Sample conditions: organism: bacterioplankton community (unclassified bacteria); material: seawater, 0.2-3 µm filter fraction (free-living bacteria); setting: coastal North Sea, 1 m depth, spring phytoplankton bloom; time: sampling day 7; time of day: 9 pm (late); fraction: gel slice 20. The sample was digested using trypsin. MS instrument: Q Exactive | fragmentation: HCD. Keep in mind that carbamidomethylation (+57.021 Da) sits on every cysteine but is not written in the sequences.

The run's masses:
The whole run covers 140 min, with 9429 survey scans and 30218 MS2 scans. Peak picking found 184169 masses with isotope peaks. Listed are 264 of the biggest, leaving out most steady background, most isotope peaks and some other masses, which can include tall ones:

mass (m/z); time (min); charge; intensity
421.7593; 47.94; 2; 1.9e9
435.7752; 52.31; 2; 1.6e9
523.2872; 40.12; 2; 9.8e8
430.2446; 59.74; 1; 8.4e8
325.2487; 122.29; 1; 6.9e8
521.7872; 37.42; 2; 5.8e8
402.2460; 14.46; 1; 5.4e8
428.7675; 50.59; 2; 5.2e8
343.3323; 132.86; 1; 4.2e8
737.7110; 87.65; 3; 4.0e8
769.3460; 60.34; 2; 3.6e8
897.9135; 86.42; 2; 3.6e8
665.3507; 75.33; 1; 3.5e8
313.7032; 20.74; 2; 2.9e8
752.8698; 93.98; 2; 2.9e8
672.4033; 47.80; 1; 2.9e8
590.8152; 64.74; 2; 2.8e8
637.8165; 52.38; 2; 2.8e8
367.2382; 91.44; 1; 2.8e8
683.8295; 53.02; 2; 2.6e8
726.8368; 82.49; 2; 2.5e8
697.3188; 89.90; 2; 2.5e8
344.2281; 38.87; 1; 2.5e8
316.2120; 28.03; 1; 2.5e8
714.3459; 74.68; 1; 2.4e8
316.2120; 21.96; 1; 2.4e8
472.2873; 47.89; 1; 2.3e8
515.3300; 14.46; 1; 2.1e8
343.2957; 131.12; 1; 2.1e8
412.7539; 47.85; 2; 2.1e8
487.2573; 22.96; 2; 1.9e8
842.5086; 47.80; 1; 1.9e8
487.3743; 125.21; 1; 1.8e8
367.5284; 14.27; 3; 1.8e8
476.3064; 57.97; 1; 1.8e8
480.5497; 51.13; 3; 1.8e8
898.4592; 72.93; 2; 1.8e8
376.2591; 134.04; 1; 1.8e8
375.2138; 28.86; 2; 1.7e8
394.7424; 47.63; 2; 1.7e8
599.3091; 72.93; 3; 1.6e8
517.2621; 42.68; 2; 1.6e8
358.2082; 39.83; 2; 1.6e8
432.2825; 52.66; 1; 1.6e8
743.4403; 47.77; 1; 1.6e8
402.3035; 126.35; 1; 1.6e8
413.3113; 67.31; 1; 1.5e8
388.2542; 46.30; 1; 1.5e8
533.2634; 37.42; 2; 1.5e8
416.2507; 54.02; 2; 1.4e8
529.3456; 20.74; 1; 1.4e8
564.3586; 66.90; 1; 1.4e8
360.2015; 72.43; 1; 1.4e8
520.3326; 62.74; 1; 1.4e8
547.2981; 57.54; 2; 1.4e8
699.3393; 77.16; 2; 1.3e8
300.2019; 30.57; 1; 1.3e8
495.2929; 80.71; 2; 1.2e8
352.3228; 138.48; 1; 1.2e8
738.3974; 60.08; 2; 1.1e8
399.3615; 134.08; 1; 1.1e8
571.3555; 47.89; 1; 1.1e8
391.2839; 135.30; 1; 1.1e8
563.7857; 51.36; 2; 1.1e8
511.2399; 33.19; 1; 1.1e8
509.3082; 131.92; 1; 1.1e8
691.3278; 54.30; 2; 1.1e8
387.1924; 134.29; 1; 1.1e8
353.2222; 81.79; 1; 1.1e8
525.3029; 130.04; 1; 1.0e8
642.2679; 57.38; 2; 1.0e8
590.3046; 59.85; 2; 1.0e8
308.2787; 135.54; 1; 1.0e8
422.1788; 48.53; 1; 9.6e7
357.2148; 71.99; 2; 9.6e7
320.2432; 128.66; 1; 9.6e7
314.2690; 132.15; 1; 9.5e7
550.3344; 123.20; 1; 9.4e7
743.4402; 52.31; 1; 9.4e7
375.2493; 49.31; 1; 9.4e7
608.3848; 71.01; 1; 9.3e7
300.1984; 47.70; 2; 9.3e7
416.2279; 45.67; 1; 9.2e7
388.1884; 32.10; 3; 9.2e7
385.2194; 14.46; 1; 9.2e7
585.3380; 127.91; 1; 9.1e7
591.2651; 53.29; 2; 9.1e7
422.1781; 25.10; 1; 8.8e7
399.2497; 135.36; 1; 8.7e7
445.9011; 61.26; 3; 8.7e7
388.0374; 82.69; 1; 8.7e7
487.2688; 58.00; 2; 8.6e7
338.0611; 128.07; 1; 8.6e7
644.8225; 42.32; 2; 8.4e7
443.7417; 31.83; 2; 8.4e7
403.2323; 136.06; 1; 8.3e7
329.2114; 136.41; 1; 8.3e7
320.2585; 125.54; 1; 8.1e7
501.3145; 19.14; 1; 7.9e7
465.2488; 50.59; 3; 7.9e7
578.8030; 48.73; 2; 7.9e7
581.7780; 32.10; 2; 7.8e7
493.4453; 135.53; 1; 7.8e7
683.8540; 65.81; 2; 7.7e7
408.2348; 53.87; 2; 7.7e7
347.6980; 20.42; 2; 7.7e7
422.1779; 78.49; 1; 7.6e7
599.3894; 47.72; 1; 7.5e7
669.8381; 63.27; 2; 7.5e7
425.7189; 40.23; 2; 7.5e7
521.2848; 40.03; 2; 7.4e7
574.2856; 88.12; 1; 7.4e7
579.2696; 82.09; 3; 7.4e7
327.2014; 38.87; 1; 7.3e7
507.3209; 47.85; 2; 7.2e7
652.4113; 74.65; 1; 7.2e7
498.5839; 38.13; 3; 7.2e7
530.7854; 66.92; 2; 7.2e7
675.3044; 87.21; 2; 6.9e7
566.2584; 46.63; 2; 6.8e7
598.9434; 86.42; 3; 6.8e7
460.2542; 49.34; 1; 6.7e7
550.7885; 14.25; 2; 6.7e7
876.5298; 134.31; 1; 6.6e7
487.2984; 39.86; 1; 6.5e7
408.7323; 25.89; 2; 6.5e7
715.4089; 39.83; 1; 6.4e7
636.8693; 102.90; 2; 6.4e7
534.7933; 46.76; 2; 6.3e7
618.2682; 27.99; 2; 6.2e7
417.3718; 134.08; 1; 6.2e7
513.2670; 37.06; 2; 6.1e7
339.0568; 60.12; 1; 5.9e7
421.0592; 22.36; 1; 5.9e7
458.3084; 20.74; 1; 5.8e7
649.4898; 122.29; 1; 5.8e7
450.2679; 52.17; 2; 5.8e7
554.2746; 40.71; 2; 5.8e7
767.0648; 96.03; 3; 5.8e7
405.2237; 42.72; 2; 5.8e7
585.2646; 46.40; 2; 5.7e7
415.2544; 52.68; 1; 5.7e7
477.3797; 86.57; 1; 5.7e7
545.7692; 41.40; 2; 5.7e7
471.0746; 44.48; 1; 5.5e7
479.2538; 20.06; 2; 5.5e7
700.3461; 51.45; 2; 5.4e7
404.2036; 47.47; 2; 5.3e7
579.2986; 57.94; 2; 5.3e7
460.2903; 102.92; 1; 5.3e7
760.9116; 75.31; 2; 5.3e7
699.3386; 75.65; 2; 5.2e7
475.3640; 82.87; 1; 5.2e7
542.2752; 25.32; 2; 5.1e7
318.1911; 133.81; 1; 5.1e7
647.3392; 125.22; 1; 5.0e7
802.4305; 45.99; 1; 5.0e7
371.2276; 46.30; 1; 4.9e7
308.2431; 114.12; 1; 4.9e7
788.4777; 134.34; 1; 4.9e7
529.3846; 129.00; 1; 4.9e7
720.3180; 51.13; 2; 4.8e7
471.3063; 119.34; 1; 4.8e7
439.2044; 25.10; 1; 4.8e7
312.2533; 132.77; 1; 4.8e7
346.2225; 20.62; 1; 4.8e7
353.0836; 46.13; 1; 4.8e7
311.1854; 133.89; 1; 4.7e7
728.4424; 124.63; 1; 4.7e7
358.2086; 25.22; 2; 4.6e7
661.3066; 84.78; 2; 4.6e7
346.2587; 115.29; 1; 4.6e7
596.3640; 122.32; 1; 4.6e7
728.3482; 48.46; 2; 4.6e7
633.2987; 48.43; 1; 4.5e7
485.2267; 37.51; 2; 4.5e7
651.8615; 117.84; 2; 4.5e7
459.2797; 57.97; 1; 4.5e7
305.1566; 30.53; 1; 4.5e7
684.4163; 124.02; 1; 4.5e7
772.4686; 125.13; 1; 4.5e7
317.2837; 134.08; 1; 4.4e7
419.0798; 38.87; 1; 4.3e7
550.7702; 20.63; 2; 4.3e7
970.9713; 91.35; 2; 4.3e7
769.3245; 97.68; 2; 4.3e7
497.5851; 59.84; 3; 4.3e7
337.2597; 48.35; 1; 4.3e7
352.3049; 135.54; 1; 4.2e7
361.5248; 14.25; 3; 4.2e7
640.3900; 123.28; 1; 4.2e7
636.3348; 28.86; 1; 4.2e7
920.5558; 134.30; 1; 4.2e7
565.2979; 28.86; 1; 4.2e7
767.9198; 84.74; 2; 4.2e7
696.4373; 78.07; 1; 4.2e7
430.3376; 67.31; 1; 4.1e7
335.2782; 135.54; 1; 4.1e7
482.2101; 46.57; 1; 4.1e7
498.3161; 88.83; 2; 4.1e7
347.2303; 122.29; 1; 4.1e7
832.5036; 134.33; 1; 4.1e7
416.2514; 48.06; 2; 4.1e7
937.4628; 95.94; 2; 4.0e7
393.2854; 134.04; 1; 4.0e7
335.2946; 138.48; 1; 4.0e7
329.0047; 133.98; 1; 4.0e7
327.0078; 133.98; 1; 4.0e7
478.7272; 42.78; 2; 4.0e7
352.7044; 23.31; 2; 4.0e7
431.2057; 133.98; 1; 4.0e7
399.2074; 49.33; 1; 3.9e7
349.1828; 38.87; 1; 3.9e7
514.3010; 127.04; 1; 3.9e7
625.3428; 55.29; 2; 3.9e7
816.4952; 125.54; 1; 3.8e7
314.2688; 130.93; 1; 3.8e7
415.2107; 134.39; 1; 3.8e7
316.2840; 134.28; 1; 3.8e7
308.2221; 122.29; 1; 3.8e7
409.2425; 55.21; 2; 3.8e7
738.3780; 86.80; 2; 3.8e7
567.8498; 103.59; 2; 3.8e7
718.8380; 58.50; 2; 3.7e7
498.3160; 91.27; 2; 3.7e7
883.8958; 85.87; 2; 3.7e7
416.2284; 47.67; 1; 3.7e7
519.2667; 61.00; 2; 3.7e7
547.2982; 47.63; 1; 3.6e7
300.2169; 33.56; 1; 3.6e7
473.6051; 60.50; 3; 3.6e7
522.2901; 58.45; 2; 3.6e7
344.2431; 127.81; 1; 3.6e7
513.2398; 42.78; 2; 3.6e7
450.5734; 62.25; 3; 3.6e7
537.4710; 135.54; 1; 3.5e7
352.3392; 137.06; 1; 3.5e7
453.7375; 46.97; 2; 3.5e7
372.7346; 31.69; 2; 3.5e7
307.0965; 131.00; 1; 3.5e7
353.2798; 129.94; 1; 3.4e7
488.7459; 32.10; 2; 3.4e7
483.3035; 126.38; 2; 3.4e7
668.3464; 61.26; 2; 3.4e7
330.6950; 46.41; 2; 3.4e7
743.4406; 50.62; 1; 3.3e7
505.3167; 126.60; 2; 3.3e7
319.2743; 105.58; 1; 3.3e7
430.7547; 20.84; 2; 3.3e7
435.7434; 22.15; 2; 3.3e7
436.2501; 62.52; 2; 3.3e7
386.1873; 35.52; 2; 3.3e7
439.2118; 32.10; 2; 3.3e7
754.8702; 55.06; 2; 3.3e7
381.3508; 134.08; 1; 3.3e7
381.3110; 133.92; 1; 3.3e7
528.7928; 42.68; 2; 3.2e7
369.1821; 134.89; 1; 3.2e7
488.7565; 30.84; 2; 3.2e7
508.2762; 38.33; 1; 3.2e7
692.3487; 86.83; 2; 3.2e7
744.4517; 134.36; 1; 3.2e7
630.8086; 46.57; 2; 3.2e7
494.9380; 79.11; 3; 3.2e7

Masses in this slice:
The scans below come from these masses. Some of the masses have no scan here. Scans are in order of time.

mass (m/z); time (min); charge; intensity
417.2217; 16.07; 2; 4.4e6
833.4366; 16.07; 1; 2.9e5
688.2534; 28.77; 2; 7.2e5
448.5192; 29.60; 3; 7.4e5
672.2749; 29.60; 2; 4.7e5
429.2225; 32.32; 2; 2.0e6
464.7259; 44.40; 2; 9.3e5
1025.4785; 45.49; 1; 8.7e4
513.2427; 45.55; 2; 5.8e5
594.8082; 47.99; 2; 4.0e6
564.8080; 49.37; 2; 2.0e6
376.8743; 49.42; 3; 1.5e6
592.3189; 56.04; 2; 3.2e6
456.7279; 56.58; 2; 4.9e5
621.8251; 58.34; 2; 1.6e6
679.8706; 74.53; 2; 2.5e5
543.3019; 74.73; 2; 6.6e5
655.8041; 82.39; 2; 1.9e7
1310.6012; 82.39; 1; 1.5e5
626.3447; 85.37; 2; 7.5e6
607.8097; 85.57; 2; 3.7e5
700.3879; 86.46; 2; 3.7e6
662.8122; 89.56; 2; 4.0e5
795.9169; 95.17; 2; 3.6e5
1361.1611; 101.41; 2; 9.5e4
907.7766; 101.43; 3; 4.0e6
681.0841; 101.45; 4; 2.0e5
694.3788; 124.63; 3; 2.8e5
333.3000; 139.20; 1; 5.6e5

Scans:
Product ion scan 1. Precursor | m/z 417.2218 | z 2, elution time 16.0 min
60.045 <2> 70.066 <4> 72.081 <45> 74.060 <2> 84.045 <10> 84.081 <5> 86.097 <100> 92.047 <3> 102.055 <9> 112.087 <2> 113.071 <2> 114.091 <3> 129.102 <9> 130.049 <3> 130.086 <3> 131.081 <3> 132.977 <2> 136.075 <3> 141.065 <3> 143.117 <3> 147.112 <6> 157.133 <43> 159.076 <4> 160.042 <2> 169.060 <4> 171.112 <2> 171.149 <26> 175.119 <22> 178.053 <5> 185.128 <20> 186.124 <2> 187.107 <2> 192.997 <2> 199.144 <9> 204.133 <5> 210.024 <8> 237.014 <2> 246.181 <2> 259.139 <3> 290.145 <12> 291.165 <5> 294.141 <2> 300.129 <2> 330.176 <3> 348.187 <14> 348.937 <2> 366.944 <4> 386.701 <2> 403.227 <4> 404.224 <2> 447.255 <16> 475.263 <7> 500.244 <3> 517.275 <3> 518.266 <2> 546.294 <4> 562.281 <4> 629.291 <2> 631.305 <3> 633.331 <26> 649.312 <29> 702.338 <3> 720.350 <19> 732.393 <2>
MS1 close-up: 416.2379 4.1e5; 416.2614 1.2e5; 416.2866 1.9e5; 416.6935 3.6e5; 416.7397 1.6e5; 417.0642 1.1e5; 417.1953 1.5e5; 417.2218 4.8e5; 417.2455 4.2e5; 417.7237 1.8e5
Identified fragments:
m/z 147.112: y1 +K
m/z 204.133: y2 +G
m/z 291.165: y3 +S
m/z 348.187: y4 +G
m/z 447.255: y5 +V
m/z 562.281: y6 +D
m/z 649.312: y7 +S
m/z 720.350: y8 +A
m/z 185.128: b2 +LA
m/z 129.102: y1-H2O
m/z 130.086: y1-NH3
m/z 186.124: y2-H2O
m/z 187.107: y2-NH3
m/z 330.176: y4-H2O
m/z 631.305: y7-H2O
m/z 702.338: y8-H2O
m/z 157.133: a2
m/z 131.081: int AS-CO
m/z 141.065: int AS-H2O
m/z 159.076: int AS
m/z 60.045: imm. S
m/z 72.081: imm. V
m/z 84.081: imm. K-NH3
m/z 86.097: imm. L/I
Likeliest peptide: LASDVGSGK [very high]

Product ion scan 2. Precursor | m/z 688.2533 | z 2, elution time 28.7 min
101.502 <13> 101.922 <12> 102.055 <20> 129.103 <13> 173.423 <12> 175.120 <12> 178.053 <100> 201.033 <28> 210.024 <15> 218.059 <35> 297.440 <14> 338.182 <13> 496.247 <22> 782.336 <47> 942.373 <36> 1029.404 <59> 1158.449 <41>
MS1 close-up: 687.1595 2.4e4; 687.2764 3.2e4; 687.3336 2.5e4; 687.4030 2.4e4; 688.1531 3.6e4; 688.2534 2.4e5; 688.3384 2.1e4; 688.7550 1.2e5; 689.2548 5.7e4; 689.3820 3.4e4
Identified fragments:
m/z 175.120: y1 +R
m/z 496.247: y4 +SFS
m/z 782.336: y7 +GND
m/z 942.373: y8 +C
m/z 1029.404: y9 +S
m/z 1158.449: y10 +E
m/z 218.059: b2 +GC
m/z 102.055: imm. E
Likeliest peptide: GCESCGNDSFSR [very high]

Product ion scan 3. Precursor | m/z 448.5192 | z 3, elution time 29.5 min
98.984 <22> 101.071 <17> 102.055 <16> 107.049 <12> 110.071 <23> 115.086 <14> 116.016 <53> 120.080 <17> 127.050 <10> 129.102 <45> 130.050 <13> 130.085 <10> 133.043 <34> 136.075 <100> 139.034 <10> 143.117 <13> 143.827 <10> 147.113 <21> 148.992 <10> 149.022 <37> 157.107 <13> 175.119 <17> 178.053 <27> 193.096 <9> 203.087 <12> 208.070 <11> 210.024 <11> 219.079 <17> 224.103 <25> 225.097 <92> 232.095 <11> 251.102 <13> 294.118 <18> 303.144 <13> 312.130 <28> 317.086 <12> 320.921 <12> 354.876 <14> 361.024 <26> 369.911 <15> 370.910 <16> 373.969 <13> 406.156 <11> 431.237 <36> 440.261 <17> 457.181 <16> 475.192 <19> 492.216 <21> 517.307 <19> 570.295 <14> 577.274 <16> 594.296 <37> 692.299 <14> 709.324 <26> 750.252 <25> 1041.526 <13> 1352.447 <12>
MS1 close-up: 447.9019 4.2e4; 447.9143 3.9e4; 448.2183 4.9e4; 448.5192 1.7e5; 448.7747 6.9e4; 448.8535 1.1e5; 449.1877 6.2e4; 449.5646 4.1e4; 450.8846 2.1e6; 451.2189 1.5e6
Identified fragments:
m/z 431.237: y3 +RQQ
m/z 594.296: y4 +Y
m/z 709.324: y5 +D
m/z 225.097: b2 +SH
m/z 312.130: b3 +S
m/z 475.192: b4 +Y
m/z 750.252: b6 +CD
m/z 130.050: y1-NH3
m/z 577.274: y4-NH3
m/z 692.299: y5-NH3
m/z 294.118: b3-H2O
m/z 457.181: b4-H2O
m/z 101.071: imm. Q
m/z 110.071: imm. H
m/z 133.043: imm. C(cam)
m/z 136.075: imm. Y
Likeliest peptide: SHSYCDYRQQ [very high]

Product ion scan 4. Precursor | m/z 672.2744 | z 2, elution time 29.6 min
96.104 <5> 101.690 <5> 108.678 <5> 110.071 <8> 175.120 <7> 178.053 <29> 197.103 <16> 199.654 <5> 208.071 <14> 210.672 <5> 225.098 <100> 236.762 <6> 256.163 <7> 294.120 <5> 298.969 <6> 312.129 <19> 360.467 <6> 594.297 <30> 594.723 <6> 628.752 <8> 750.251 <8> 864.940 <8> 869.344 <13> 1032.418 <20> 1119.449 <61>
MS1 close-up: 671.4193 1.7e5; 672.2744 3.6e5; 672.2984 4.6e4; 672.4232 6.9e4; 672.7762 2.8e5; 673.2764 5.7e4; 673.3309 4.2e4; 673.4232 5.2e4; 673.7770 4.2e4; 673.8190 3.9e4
The same neutral mass as scan 3, in a different charge state and at about the same time. Recurring here: that scan's b2, b3, b6 and y4.
Identified fragments:
m/z 594.297: y4
m/z 1032.418: y7 +YCD
m/z 1119.449: y8 +S
m/z 628.752: y9^2 +H
m/z 225.098: b2 +SH
m/z 312.129: b3 +S
m/z 750.251: b6 +YCD
m/z 294.120: b3-H2O
m/z 197.103: a2
m/z 110.071: imm. H
Likeliest peptide: SHSYCDYRQQ [very high]

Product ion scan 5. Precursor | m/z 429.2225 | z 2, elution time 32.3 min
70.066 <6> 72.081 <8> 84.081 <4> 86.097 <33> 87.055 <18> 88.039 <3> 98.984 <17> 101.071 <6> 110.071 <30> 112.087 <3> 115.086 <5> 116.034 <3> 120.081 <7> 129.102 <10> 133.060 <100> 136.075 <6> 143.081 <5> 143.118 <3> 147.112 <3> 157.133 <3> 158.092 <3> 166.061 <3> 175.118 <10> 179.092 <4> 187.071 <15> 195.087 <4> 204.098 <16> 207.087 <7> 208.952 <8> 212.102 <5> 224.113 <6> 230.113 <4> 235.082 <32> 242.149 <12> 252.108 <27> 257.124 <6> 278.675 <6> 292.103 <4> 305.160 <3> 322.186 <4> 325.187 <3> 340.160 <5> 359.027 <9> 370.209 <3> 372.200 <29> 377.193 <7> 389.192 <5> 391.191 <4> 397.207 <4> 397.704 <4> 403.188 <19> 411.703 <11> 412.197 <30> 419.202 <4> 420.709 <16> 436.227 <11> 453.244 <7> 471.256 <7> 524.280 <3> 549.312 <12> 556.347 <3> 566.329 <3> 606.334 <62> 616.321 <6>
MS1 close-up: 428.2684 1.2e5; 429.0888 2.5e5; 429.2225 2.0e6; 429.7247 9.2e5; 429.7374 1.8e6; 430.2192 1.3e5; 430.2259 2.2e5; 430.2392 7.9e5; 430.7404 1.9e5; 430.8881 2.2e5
Identified fragments:
m/z 175.118: y1 +R
m/z 322.186: y2 +F
m/z 436.227: y3 +N
m/z 549.312: y4 +I
m/z 606.334: y5 +G
m/z 372.200: y6^2 +H
m/z 252.108: b2 +NH
m/z 158.092: y1-NH3
m/z 305.160: y2-NH3
m/z 419.202: y3-NH3
m/z 235.082: b2-NH3
m/z 292.103: b3-NH3
m/z 87.055: a1
m/z 224.113: a2
m/z 420.709: p-NH3^2
m/z 195.087: int HG
m/z 86.097: imm. L/I
m/z 110.071: imm. H
m/z 112.087: imm. R-NH3
m/z 120.081: imm. F
Likeliest peptide: NHGINFR [high]

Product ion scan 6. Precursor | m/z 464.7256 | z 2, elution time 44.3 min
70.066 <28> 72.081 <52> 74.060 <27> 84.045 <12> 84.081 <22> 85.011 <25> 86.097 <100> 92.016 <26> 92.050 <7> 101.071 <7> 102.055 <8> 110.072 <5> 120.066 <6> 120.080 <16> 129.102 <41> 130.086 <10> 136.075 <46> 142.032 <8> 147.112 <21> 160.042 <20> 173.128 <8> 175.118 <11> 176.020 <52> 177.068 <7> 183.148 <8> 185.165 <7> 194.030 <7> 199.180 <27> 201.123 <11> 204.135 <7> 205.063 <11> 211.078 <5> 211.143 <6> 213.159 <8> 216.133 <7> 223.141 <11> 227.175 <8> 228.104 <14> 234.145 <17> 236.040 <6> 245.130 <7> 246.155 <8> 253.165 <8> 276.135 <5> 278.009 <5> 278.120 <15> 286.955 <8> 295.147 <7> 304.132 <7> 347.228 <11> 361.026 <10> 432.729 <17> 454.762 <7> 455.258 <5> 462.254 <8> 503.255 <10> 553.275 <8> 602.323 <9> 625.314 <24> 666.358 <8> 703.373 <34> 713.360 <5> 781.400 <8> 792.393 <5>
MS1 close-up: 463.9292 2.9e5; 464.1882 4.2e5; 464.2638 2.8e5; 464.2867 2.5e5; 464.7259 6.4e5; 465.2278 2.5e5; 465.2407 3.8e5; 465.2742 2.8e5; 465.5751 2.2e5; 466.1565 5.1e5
Identified fragments:
m/z 147.112: y1 +K
m/z 234.145: y2 +S
m/z 347.228: y3 +I
m/z 462.254: y4 +D
m/z 625.314: y5 +Y
m/z 781.400: y7 +GV
m/z 205.063: b2 +M(+15.99)G
m/z 304.132: b3 +V
m/z 129.102: y1-H2O
m/z 130.086: y1-NH3
m/z 216.133: y2-H2O
m/z 177.068: a2
m/z 276.135: a3
m/z 72.081: imm. V
m/z 84.081: imm. K-NH3
m/z 86.097: imm. L/I
m/z 136.075: imm. Y
Likeliest peptide: M(+15.99)GVYDISK [very high]

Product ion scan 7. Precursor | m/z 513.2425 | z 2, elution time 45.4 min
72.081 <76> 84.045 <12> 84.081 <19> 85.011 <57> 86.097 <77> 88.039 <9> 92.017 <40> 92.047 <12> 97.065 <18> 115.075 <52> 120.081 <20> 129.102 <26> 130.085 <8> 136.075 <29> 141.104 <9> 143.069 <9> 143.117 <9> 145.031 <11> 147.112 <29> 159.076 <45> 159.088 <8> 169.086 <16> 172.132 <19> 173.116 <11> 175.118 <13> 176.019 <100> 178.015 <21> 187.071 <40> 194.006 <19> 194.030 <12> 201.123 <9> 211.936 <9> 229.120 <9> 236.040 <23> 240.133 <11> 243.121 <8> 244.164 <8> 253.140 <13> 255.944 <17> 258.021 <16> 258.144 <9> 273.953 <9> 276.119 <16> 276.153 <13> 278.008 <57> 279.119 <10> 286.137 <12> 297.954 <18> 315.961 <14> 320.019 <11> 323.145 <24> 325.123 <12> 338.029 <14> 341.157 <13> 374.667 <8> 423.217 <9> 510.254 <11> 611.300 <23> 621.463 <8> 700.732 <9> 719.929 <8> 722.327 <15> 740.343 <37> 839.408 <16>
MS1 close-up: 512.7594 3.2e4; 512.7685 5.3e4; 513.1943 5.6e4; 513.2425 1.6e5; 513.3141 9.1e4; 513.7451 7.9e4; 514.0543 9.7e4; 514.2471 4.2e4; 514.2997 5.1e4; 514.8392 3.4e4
Identified fragments:
m/z 147.112: y1 +K
m/z 276.153: y2 +E
m/z 423.217: y3 +F
m/z 510.254: y4 +S
m/z 611.300: y5 +T
m/z 740.343: y6 +E
m/z 839.408: y7 +V
m/z 187.071: b2 +DA
m/z 286.137: b3 +V
m/z 129.102: y1-H2O
m/z 130.085: y1-NH3
m/z 722.327: y6-H2O
m/z 88.039: a1
m/z 159.076: a2
m/z 258.144: a3
m/z 72.081: imm. V
m/z 84.045: imm. E-H2O
m/z 84.081: imm. K-NH3
m/z 120.081: imm. F
Likeliest peptide: DAVETSFEK [high]

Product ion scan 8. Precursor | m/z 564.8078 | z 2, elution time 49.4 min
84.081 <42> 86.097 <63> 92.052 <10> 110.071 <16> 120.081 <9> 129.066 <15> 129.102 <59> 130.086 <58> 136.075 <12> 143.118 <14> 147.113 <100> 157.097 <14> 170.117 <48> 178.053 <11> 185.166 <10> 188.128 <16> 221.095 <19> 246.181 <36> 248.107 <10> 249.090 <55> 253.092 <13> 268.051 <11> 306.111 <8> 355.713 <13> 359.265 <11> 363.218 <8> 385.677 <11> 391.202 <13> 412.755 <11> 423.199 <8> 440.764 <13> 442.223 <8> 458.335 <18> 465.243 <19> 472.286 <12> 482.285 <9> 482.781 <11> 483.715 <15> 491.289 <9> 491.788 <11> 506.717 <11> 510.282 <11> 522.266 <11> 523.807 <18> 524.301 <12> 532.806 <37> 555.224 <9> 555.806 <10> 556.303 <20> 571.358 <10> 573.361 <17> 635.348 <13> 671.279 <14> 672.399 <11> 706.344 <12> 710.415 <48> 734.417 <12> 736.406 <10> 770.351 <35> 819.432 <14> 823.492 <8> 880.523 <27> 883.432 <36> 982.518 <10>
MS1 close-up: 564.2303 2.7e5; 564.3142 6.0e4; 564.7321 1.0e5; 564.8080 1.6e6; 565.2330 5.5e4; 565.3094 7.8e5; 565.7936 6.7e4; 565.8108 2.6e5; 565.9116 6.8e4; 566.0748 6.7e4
Identified fragments:
m/z 147.113: y1 +K
m/z 246.181: y2 +V
m/z 359.265: y3 +L
m/z 880.523: y8
m/z 440.764: y8^2
m/z 491.289: y9^2 +T
m/z 249.090: b2 +M(+15.99)T
m/z 306.111: b3 +G
m/z 770.351: b7
m/z 385.677: b7^2
m/z 883.432: b8 +L
m/z 442.223: b8^2
m/z 129.102: y1-H2O
m/z 130.086: y1-NH3
m/z 482.285: y9-H2O^2
m/z 482.781: y9-NH3^2
m/z 819.432: b8-CH4SO
m/z 221.095: a2
m/z 532.806: p-CH4SO^2
m/z 555.806: p-H2O^2
m/z 157.097: int GV
m/z 253.092: int HD
m/z 465.243: int VHDI
m/z 84.081: imm. K-NH3
m/z 86.097: imm. L/I
m/z 110.071: imm. H
Likeliest peptide: M(+15.99)TGVHDILVK [very high]

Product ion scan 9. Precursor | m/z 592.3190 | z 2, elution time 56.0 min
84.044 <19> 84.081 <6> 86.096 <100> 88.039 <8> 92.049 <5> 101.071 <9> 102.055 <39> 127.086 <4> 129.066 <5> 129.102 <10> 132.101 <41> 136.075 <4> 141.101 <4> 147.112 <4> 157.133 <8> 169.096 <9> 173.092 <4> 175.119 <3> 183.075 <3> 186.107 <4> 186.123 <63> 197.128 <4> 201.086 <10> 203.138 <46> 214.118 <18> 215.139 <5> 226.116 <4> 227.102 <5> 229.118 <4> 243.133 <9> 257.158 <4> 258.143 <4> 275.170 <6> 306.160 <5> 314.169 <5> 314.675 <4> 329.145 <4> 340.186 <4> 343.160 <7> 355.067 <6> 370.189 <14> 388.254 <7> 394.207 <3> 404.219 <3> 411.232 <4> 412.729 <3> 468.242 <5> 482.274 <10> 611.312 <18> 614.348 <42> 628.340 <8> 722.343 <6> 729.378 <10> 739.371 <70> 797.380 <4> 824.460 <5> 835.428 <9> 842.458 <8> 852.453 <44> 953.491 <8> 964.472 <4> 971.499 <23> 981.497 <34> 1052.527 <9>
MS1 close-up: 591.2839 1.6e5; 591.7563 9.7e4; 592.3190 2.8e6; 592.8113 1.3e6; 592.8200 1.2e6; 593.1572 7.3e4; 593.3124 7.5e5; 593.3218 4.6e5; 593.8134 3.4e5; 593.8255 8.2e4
Identified fragments:
m/z 132.101: y1 +I
m/z 203.138: y2 +A
m/z 186.123: b2 +KG
m/z 411.232: b4 +PQ
m/z 482.274: b5 +A
m/z 611.312: b6 +E
m/z 306.160: b6^2
m/z 739.371: b7 +Q
m/z 370.189: b7^2
m/z 852.453: b8 +I
m/z 981.497: b9 +E
m/z 1052.527: b10 +A
m/z 314.169: y3-H2O
m/z 169.096: b2-NH3
m/z 394.207: b4-NH3
m/z 722.343: b7-NH3
m/z 835.428: b8-NH3
m/z 964.472: b9-NH3
m/z 824.460: a8
m/z 173.092: int AE-CO
m/z 183.075: int AE-H2O
m/z 201.086: int AE
m/z 215.139: int IE-CO
m/z 226.116: int PQ
m/z 243.133: int IE
m/z 329.145: int QAE
m/z 84.044: imm. E-H2O
m/z 84.081: imm. K-NH3
m/z 86.096: imm. L/I
m/z 101.071: imm. Q
m/z 102.055: imm. E
Likeliest peptide: KGPQAEQIEAI [very high]

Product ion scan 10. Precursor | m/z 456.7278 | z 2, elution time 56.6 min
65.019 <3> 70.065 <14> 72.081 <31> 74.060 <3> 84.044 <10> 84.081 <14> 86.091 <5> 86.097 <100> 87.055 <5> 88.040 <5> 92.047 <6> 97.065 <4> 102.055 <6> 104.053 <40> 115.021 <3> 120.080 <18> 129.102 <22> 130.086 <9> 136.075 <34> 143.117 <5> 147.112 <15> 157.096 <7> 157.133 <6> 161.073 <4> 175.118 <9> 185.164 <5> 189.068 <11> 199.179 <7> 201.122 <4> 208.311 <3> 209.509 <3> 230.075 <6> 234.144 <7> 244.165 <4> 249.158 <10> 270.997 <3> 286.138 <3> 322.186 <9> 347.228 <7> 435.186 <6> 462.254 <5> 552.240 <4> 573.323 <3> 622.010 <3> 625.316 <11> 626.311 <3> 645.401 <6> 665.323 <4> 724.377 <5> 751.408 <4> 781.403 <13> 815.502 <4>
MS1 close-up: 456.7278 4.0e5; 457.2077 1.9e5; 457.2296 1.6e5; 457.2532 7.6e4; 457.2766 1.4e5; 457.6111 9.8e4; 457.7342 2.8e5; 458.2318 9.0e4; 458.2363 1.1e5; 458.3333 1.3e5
Compared with scan 6, the neutral mass is about 16.00 Da lighter. The peaks in common include that scan's y1, y2, y3, y4, y5 and y7. Moved by the same mass: scan 6's b2 to 189.068.
Identified fragments:
m/z 147.112: y1 +K
m/z 234.144: y2 +S
m/z 347.228: y3 +I
m/z 462.254: y4 +D
m/z 625.316: y5 +Y
m/z 724.377: y6 +V
m/z 781.403: y7 +G
m/z 189.068: b2 +MG
m/z 129.102: y1-H2O
m/z 130.086: y1-NH3
m/z 161.073: a2
m/z 157.096: int GV
m/z 201.122: int IS
m/z 435.186: int GVYD
m/z 72.081: imm. V
m/z 84.081: imm. K-NH3
m/z 86.097: imm. L/I
m/z 88.040: imm. D
m/z 104.053: imm. M
m/z 136.075: imm. Y
Likeliest peptide: MGVYDISK [very high]

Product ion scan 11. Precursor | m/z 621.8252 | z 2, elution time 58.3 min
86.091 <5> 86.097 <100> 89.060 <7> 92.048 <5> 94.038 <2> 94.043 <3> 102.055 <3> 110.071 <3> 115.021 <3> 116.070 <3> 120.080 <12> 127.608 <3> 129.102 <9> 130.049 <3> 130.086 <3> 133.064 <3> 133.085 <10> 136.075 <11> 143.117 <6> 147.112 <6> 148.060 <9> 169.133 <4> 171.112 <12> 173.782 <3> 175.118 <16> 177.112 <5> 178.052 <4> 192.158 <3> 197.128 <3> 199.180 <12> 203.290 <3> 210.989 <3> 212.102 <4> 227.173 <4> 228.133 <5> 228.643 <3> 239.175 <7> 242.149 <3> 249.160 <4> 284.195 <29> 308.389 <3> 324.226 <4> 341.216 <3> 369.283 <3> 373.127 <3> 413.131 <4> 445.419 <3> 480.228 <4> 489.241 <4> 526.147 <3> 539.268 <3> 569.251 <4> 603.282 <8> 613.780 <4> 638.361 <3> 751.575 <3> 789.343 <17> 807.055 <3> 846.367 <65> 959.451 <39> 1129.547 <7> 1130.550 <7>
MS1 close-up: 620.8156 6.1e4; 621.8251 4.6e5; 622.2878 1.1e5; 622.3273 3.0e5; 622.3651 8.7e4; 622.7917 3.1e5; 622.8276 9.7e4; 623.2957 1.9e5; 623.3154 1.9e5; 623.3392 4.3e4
Identified fragments:
m/z 175.118: y1 +R
m/z 489.241: y4 +AQD
m/z 603.282: y5 +N
m/z 789.343: y7 +GE
m/z 846.367: y8 +G
m/z 959.451: y9 +L
m/z 480.228: y9^2
m/z 1129.547: y11 +GI
m/z 171.112: b2 +IG
m/z 284.195: b3 +I
m/z 143.117: a2
m/z 199.180: int IL-CO
m/z 227.173: int IL
m/z 228.133: int LGG
m/z 341.216: int GILG
m/z 86.097: imm. L/I
m/z 102.055: imm. E
m/z 1130.550: y11 isotope
Likeliest peptide: IGILGGENAQDR [very high]

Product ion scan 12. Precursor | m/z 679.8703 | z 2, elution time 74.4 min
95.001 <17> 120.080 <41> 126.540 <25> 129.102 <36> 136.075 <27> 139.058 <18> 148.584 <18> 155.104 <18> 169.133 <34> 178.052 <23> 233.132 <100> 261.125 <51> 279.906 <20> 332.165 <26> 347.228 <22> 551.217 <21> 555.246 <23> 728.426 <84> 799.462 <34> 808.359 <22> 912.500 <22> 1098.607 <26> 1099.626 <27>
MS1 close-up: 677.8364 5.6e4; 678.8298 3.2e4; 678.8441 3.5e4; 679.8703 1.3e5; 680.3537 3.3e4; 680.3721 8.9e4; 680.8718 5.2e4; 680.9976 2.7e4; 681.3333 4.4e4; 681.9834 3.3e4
Identified fragments:
m/z 347.228: y3 +SIK
m/z 728.426: y7
m/z 799.462: y8 +A
m/z 1098.607: y11 +ADI
m/z 261.125: b2 +M(+15.99)I
m/z 332.165: b3 +A
m/z 129.102: y1-H2O
m/z 233.132: a2
Likeliest peptide: M(+15.99)IADIAPGNISIK [high]

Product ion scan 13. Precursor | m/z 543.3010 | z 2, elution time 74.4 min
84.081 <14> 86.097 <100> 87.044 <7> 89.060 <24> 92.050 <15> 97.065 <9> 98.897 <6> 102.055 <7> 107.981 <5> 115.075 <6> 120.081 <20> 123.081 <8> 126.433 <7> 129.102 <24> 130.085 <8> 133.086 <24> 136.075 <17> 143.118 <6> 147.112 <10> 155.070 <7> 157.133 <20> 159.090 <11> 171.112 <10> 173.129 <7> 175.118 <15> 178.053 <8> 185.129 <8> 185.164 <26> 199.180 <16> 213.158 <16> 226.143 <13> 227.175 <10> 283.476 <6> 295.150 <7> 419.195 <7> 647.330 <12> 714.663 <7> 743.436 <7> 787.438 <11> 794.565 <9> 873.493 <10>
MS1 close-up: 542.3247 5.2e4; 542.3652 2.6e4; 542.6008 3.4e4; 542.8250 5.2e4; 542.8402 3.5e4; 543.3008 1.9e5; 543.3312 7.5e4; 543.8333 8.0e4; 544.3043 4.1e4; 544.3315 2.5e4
Identified fragments: none made
Likeliest peptide: no reliable match

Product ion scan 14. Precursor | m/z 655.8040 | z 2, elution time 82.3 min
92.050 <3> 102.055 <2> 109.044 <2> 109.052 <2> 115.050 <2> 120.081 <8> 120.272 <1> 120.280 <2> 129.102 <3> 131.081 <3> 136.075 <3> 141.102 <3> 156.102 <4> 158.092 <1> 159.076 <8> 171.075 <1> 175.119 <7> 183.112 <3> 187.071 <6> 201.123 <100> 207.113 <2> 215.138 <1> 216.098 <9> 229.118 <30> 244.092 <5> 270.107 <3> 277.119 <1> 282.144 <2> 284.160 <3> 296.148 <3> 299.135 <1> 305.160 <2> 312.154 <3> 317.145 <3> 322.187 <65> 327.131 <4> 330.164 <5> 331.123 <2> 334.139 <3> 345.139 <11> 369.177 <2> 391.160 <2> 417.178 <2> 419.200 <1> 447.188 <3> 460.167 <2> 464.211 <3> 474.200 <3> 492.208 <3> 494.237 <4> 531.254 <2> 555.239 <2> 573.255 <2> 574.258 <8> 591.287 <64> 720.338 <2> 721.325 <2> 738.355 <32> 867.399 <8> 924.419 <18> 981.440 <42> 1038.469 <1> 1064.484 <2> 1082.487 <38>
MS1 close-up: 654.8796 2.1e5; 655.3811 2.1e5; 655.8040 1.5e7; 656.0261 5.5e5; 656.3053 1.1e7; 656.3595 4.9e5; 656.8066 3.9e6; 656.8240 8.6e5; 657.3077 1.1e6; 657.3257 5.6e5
Identified fragments:
m/z 175.119: y1 +R
m/z 322.187: y2 +F
m/z 494.237: y4 +GD
m/z 591.287: y5 +P
m/z 738.355: y6 +F
m/z 867.399: y7 +E
m/z 924.419: y8 +G
m/z 981.440: y9 +G
m/z 1082.487: y10 +T
m/z 229.118: b2 +DI
m/z 330.164: b3 +T
m/z 573.255: b6 +GGE
m/z 158.092: y1-NH3
m/z 305.160: y2-NH3
m/z 419.200: y3-H2O
m/z 574.258: y5-NH3
m/z 721.325: y6-NH3
m/z 1064.484: y10-H2O
m/z 312.154: b3-H2O
m/z 369.177: b4-H2O
m/z 555.239: b6-H2O
m/z 201.123: a2
m/z 115.050: int GG
m/z 131.081: int TG-CO
m/z 159.076: int TG
m/z 187.071: int GE
m/z 215.138: int IT
m/z 216.098: int TGG
m/z 244.092: int GGE
m/z 270.107: int PGD
m/z 277.119: int EF
m/z 334.139: int GEF
m/z 345.139: int TGGE
m/z 391.160: int GGEF
m/z 417.178: int FPGD
m/z 102.055: imm. E
m/z 120.081: imm. F
Likeliest peptide: DITGGEFPGDFR [very high]

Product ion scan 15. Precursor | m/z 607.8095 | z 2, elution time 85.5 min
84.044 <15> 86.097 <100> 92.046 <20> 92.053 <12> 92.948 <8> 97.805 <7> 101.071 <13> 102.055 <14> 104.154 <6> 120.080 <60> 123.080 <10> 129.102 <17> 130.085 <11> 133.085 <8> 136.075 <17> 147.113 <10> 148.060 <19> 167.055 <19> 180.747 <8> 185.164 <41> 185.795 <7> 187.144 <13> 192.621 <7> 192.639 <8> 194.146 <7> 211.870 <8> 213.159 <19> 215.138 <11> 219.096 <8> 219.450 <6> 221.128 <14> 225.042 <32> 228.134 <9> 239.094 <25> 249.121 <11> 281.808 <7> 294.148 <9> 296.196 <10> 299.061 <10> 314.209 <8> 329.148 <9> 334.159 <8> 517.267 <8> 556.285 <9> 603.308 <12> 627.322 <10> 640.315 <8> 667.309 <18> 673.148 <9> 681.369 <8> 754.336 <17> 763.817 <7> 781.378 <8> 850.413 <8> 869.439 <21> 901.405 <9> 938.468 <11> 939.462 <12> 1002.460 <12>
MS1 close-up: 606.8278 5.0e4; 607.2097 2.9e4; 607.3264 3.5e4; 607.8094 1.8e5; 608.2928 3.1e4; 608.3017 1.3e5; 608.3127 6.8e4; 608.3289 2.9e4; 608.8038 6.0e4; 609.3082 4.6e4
Identified fragments: none made
Likeliest peptide: unidentified

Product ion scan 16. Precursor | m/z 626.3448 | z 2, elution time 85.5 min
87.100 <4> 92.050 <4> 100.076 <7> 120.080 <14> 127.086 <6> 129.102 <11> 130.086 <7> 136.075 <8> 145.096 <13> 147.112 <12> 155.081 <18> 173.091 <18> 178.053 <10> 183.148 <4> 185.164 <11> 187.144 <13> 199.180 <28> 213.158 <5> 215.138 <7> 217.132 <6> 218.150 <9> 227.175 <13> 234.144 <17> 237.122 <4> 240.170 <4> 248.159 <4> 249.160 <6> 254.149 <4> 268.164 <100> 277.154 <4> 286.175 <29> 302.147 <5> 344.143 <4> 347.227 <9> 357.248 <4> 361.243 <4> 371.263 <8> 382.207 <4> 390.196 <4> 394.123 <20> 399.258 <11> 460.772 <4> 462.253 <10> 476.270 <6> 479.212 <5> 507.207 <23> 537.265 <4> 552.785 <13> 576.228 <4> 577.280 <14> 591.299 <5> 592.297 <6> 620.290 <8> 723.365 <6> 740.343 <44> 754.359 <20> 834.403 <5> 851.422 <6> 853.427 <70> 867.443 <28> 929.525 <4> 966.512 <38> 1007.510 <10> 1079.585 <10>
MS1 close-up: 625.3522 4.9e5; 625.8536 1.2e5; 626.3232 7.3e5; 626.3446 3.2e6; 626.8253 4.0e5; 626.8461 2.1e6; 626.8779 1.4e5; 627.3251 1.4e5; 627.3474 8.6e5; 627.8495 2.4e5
Identified fragments: none made
Likeliest peptide: unknown

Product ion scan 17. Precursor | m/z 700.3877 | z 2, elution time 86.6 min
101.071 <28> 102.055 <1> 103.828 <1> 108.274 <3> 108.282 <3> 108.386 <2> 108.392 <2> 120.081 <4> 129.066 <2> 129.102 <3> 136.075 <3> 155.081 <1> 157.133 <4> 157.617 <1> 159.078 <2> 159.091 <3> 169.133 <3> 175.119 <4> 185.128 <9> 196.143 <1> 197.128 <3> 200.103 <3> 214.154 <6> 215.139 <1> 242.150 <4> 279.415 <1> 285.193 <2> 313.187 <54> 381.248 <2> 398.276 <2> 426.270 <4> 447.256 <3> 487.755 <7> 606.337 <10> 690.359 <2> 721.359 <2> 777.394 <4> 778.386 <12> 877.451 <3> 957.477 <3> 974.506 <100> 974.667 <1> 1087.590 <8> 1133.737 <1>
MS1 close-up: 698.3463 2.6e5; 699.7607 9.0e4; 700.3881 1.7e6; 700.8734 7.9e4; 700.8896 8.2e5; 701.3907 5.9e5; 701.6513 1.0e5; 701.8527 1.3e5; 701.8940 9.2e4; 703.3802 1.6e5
Identified fragments:
m/z 175.119: y1 +R
m/z 606.337: y5
m/z 721.359: y6 +D
m/z 778.386: y7 +G
m/z 877.451: y8 +V
m/z 974.506: y9 +P
m/z 487.755: y9^2
m/z 1087.590: y10 +I
m/z 185.128: b2 +IA
m/z 313.187: b3 +Q
m/z 426.270: b4 +I
m/z 957.477: y9-NH3
m/z 157.133: a2
m/z 285.193: a3
m/z 398.276: a4
m/z 169.133: int PV-CO
m/z 197.128: int PV
m/z 200.103: int AQ
m/z 214.154: int QI-CO
m/z 242.150: int QI
m/z 101.071: imm. Q
m/z 120.081: imm. F
Likeliest peptide: IAQIPVGDNFLGR [very high]

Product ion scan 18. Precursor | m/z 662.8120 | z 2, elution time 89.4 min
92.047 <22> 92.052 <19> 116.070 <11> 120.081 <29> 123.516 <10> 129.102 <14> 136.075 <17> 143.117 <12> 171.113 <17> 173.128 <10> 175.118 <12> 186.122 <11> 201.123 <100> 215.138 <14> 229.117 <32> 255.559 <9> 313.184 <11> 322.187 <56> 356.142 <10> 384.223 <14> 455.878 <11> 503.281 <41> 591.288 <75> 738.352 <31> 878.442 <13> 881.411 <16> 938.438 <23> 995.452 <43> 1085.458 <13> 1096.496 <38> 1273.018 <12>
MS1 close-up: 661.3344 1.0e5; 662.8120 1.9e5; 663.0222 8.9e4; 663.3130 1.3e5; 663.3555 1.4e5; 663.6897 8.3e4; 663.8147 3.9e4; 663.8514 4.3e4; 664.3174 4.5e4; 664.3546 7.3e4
Relative to scan 14, this peptide measures about 14.02 Da heavier. The peaks in common include scan 14's b2, y1, y2, y5 and y6. Shifted by that mass: scan 14's y7 to 881.411, y8 to 938.438, y9 to 995.452, y10 to 1096.496.
Identified fragments:
m/z 175.118: y1 +R
m/z 322.187: y2 +F
m/z 591.288: y5 +PGD
m/z 738.352: y6 +F
m/z 881.411: y7 +E(+14.02)
m/z 938.438: y8 +G
m/z 995.452: y9 +G
m/z 1096.496: y10 +T
m/z 229.117: b2 +DI
m/z 201.123: a2
m/z 215.138: int IT
m/z 120.081: imm. F
Likeliest peptide: DITGGE(+14.02)FPGDFR [high]

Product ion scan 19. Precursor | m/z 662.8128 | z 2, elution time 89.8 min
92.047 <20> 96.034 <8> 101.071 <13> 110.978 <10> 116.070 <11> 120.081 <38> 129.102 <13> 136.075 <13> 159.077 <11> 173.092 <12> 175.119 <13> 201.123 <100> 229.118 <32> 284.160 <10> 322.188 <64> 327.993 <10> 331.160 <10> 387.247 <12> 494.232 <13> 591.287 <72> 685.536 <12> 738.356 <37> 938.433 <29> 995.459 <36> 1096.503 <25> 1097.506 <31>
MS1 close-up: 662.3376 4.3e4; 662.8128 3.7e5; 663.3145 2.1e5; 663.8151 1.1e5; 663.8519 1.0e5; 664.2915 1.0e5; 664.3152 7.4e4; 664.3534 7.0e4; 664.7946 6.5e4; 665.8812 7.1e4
Same precursor as scan 18 and at about the same time. The peaks in common include that scan's b2, y1, y2, y5, y6, y8, y9 and y10.
Identified fragments:
m/z 175.119: y1 +R
m/z 322.188: y2 +F
m/z 494.232: y4 +GD
m/z 591.287: y5 +P
m/z 738.356: y6 +F
m/z 938.433: y8 +GE(+14.02)
m/z 995.459: y9 +G
m/z 1096.503: y10 +T
m/z 229.118: b2 +DI
m/z 201.123: a2
m/z 159.077: int TG
m/z 120.081: imm. F
m/z 1097.506: y10 isotope
Likeliest peptide: DITGGE(+14.02)FPGDFR [high]

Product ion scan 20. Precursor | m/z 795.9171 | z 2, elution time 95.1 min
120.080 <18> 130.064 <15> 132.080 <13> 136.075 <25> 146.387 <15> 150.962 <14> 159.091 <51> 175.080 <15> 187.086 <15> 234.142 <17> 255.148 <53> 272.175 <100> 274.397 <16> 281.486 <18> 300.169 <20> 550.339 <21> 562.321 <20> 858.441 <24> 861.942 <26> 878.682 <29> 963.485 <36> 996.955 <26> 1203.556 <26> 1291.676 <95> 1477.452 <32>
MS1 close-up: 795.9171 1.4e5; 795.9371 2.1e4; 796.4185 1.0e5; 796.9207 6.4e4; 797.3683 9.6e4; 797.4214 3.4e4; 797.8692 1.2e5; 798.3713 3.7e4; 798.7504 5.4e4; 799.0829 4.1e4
Identified fragments:
m/z 562.321: y5
m/z 963.485: y8 +TNW
m/z 1291.676: y12
m/z 300.169: b2 +WL
m/z 272.175: a2
m/z 159.091: imm. W
Likeliest peptide: WLGGTLTNWKTVSQ [low]

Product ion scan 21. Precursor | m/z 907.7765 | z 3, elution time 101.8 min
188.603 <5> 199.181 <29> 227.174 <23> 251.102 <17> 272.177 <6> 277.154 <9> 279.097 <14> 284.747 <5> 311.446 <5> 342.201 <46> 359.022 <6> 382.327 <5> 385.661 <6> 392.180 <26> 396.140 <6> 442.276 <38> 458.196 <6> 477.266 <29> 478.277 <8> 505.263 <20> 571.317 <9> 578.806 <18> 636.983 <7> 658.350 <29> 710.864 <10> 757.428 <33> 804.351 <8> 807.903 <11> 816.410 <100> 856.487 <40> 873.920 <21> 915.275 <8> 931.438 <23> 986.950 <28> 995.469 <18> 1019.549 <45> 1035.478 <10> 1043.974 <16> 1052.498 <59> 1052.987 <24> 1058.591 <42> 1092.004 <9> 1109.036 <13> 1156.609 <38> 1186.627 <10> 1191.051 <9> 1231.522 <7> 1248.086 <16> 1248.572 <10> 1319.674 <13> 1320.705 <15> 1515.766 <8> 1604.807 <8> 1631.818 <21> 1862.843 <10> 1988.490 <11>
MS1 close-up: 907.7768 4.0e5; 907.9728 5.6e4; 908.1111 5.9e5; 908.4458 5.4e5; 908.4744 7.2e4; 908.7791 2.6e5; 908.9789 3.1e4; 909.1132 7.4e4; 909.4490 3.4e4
Identified fragments:
m/z 442.276: y4
m/z 571.317: y5 +E
m/z 658.350: y6 +S
m/z 757.428: y7 +V
m/z 856.487: y8 +V
m/z 1019.549: y9 +Y
m/z 1156.609: y10 +H
m/z 578.806: y10^2
m/z 1319.674: y11 +Y
m/z 710.864: y12^2 +T
m/z 1631.818: y14 +PN
m/z 816.410: y14^2
m/z 873.920: y15^2 +D
m/z 931.438: y16^2 +D
m/z 995.469: y17^2 +Q
m/z 1052.498: y18^2 +N
m/z 1109.036: y19^2 +L
m/z 1248.086: y21^2 +DY
m/z 227.174: b2 +LL
m/z 342.201: b3 +D
m/z 505.263: b4 +Y
m/z 277.154: y5-H2O^2
m/z 807.903: y14-NH3^2
m/z 986.950: y17-NH3^2
m/z 1043.974: y18-NH3^2
m/z 199.181: a2
m/z 477.266: a4
m/z 251.102: int DY-CO
m/z 279.097: int DY
m/z 392.180: int LDY
Likeliest peptide: LLDYLNQDDPNTYHYVVSEPLGR [very high]

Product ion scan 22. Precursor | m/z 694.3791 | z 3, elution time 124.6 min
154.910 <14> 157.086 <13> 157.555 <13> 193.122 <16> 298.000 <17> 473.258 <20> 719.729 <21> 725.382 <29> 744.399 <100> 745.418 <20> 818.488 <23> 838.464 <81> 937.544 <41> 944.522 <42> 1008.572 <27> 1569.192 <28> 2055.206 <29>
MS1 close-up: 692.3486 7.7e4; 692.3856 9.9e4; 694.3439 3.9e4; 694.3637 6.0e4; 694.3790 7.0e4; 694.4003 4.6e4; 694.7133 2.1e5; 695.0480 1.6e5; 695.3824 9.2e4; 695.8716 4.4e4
Identified fragments:
m/z 744.399: y6
m/z 944.522: y8 +SI
m/z 725.382: b7
m/z 838.464: b8 +L
m/z 937.544: b9 +V
m/z 1008.572: b10 +A
Likeliest peptide: KPEIDAALVAESIAQQLER [high]

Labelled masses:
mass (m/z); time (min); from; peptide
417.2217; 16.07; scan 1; LASDVGSGK
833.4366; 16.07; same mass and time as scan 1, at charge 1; LASDVGSGK
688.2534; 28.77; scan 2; GCESCGNDSFSR
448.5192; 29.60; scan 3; SHSYCDYRQQ
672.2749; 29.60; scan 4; SHSYCDYRQQ
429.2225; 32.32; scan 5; NHGINFR
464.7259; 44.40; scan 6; M(+15.99)GVYDISK
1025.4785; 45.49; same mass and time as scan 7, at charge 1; DAVETSFEK
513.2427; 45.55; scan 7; DAVETSFEK
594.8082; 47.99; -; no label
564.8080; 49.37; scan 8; M(+15.99)TGVHDILVK
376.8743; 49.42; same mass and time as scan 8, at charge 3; M(+15.99)TGVHDILVK
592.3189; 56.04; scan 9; KGPQAEQIEAI
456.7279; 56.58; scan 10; MGVYDISK
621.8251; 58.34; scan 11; IGILGGENAQDR
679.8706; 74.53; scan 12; M(+15.99)IADIAPGNISIK
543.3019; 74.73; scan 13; no label
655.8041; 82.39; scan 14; DITGGEFPGDFR
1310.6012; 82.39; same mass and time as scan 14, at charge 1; DITGGEFPGDFR
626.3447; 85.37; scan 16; no label
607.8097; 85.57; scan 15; no label
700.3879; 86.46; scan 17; IAQIPVGDNFLGR
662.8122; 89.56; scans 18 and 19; DITGGE(+14.02)FPGDFR
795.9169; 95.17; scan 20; WLGGTLTNWKTVSQ (uncertain)
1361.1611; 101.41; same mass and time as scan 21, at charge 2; LLDYLNQDDPNTYHYVVSEPLGR
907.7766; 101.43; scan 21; LLDYLNQDDPNTYHYVVSEPLGR
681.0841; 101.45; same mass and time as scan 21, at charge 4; LLDYLNQDDPNTYHYVVSEPLGR
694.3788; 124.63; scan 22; KPEIDAALVAESIAQQLER
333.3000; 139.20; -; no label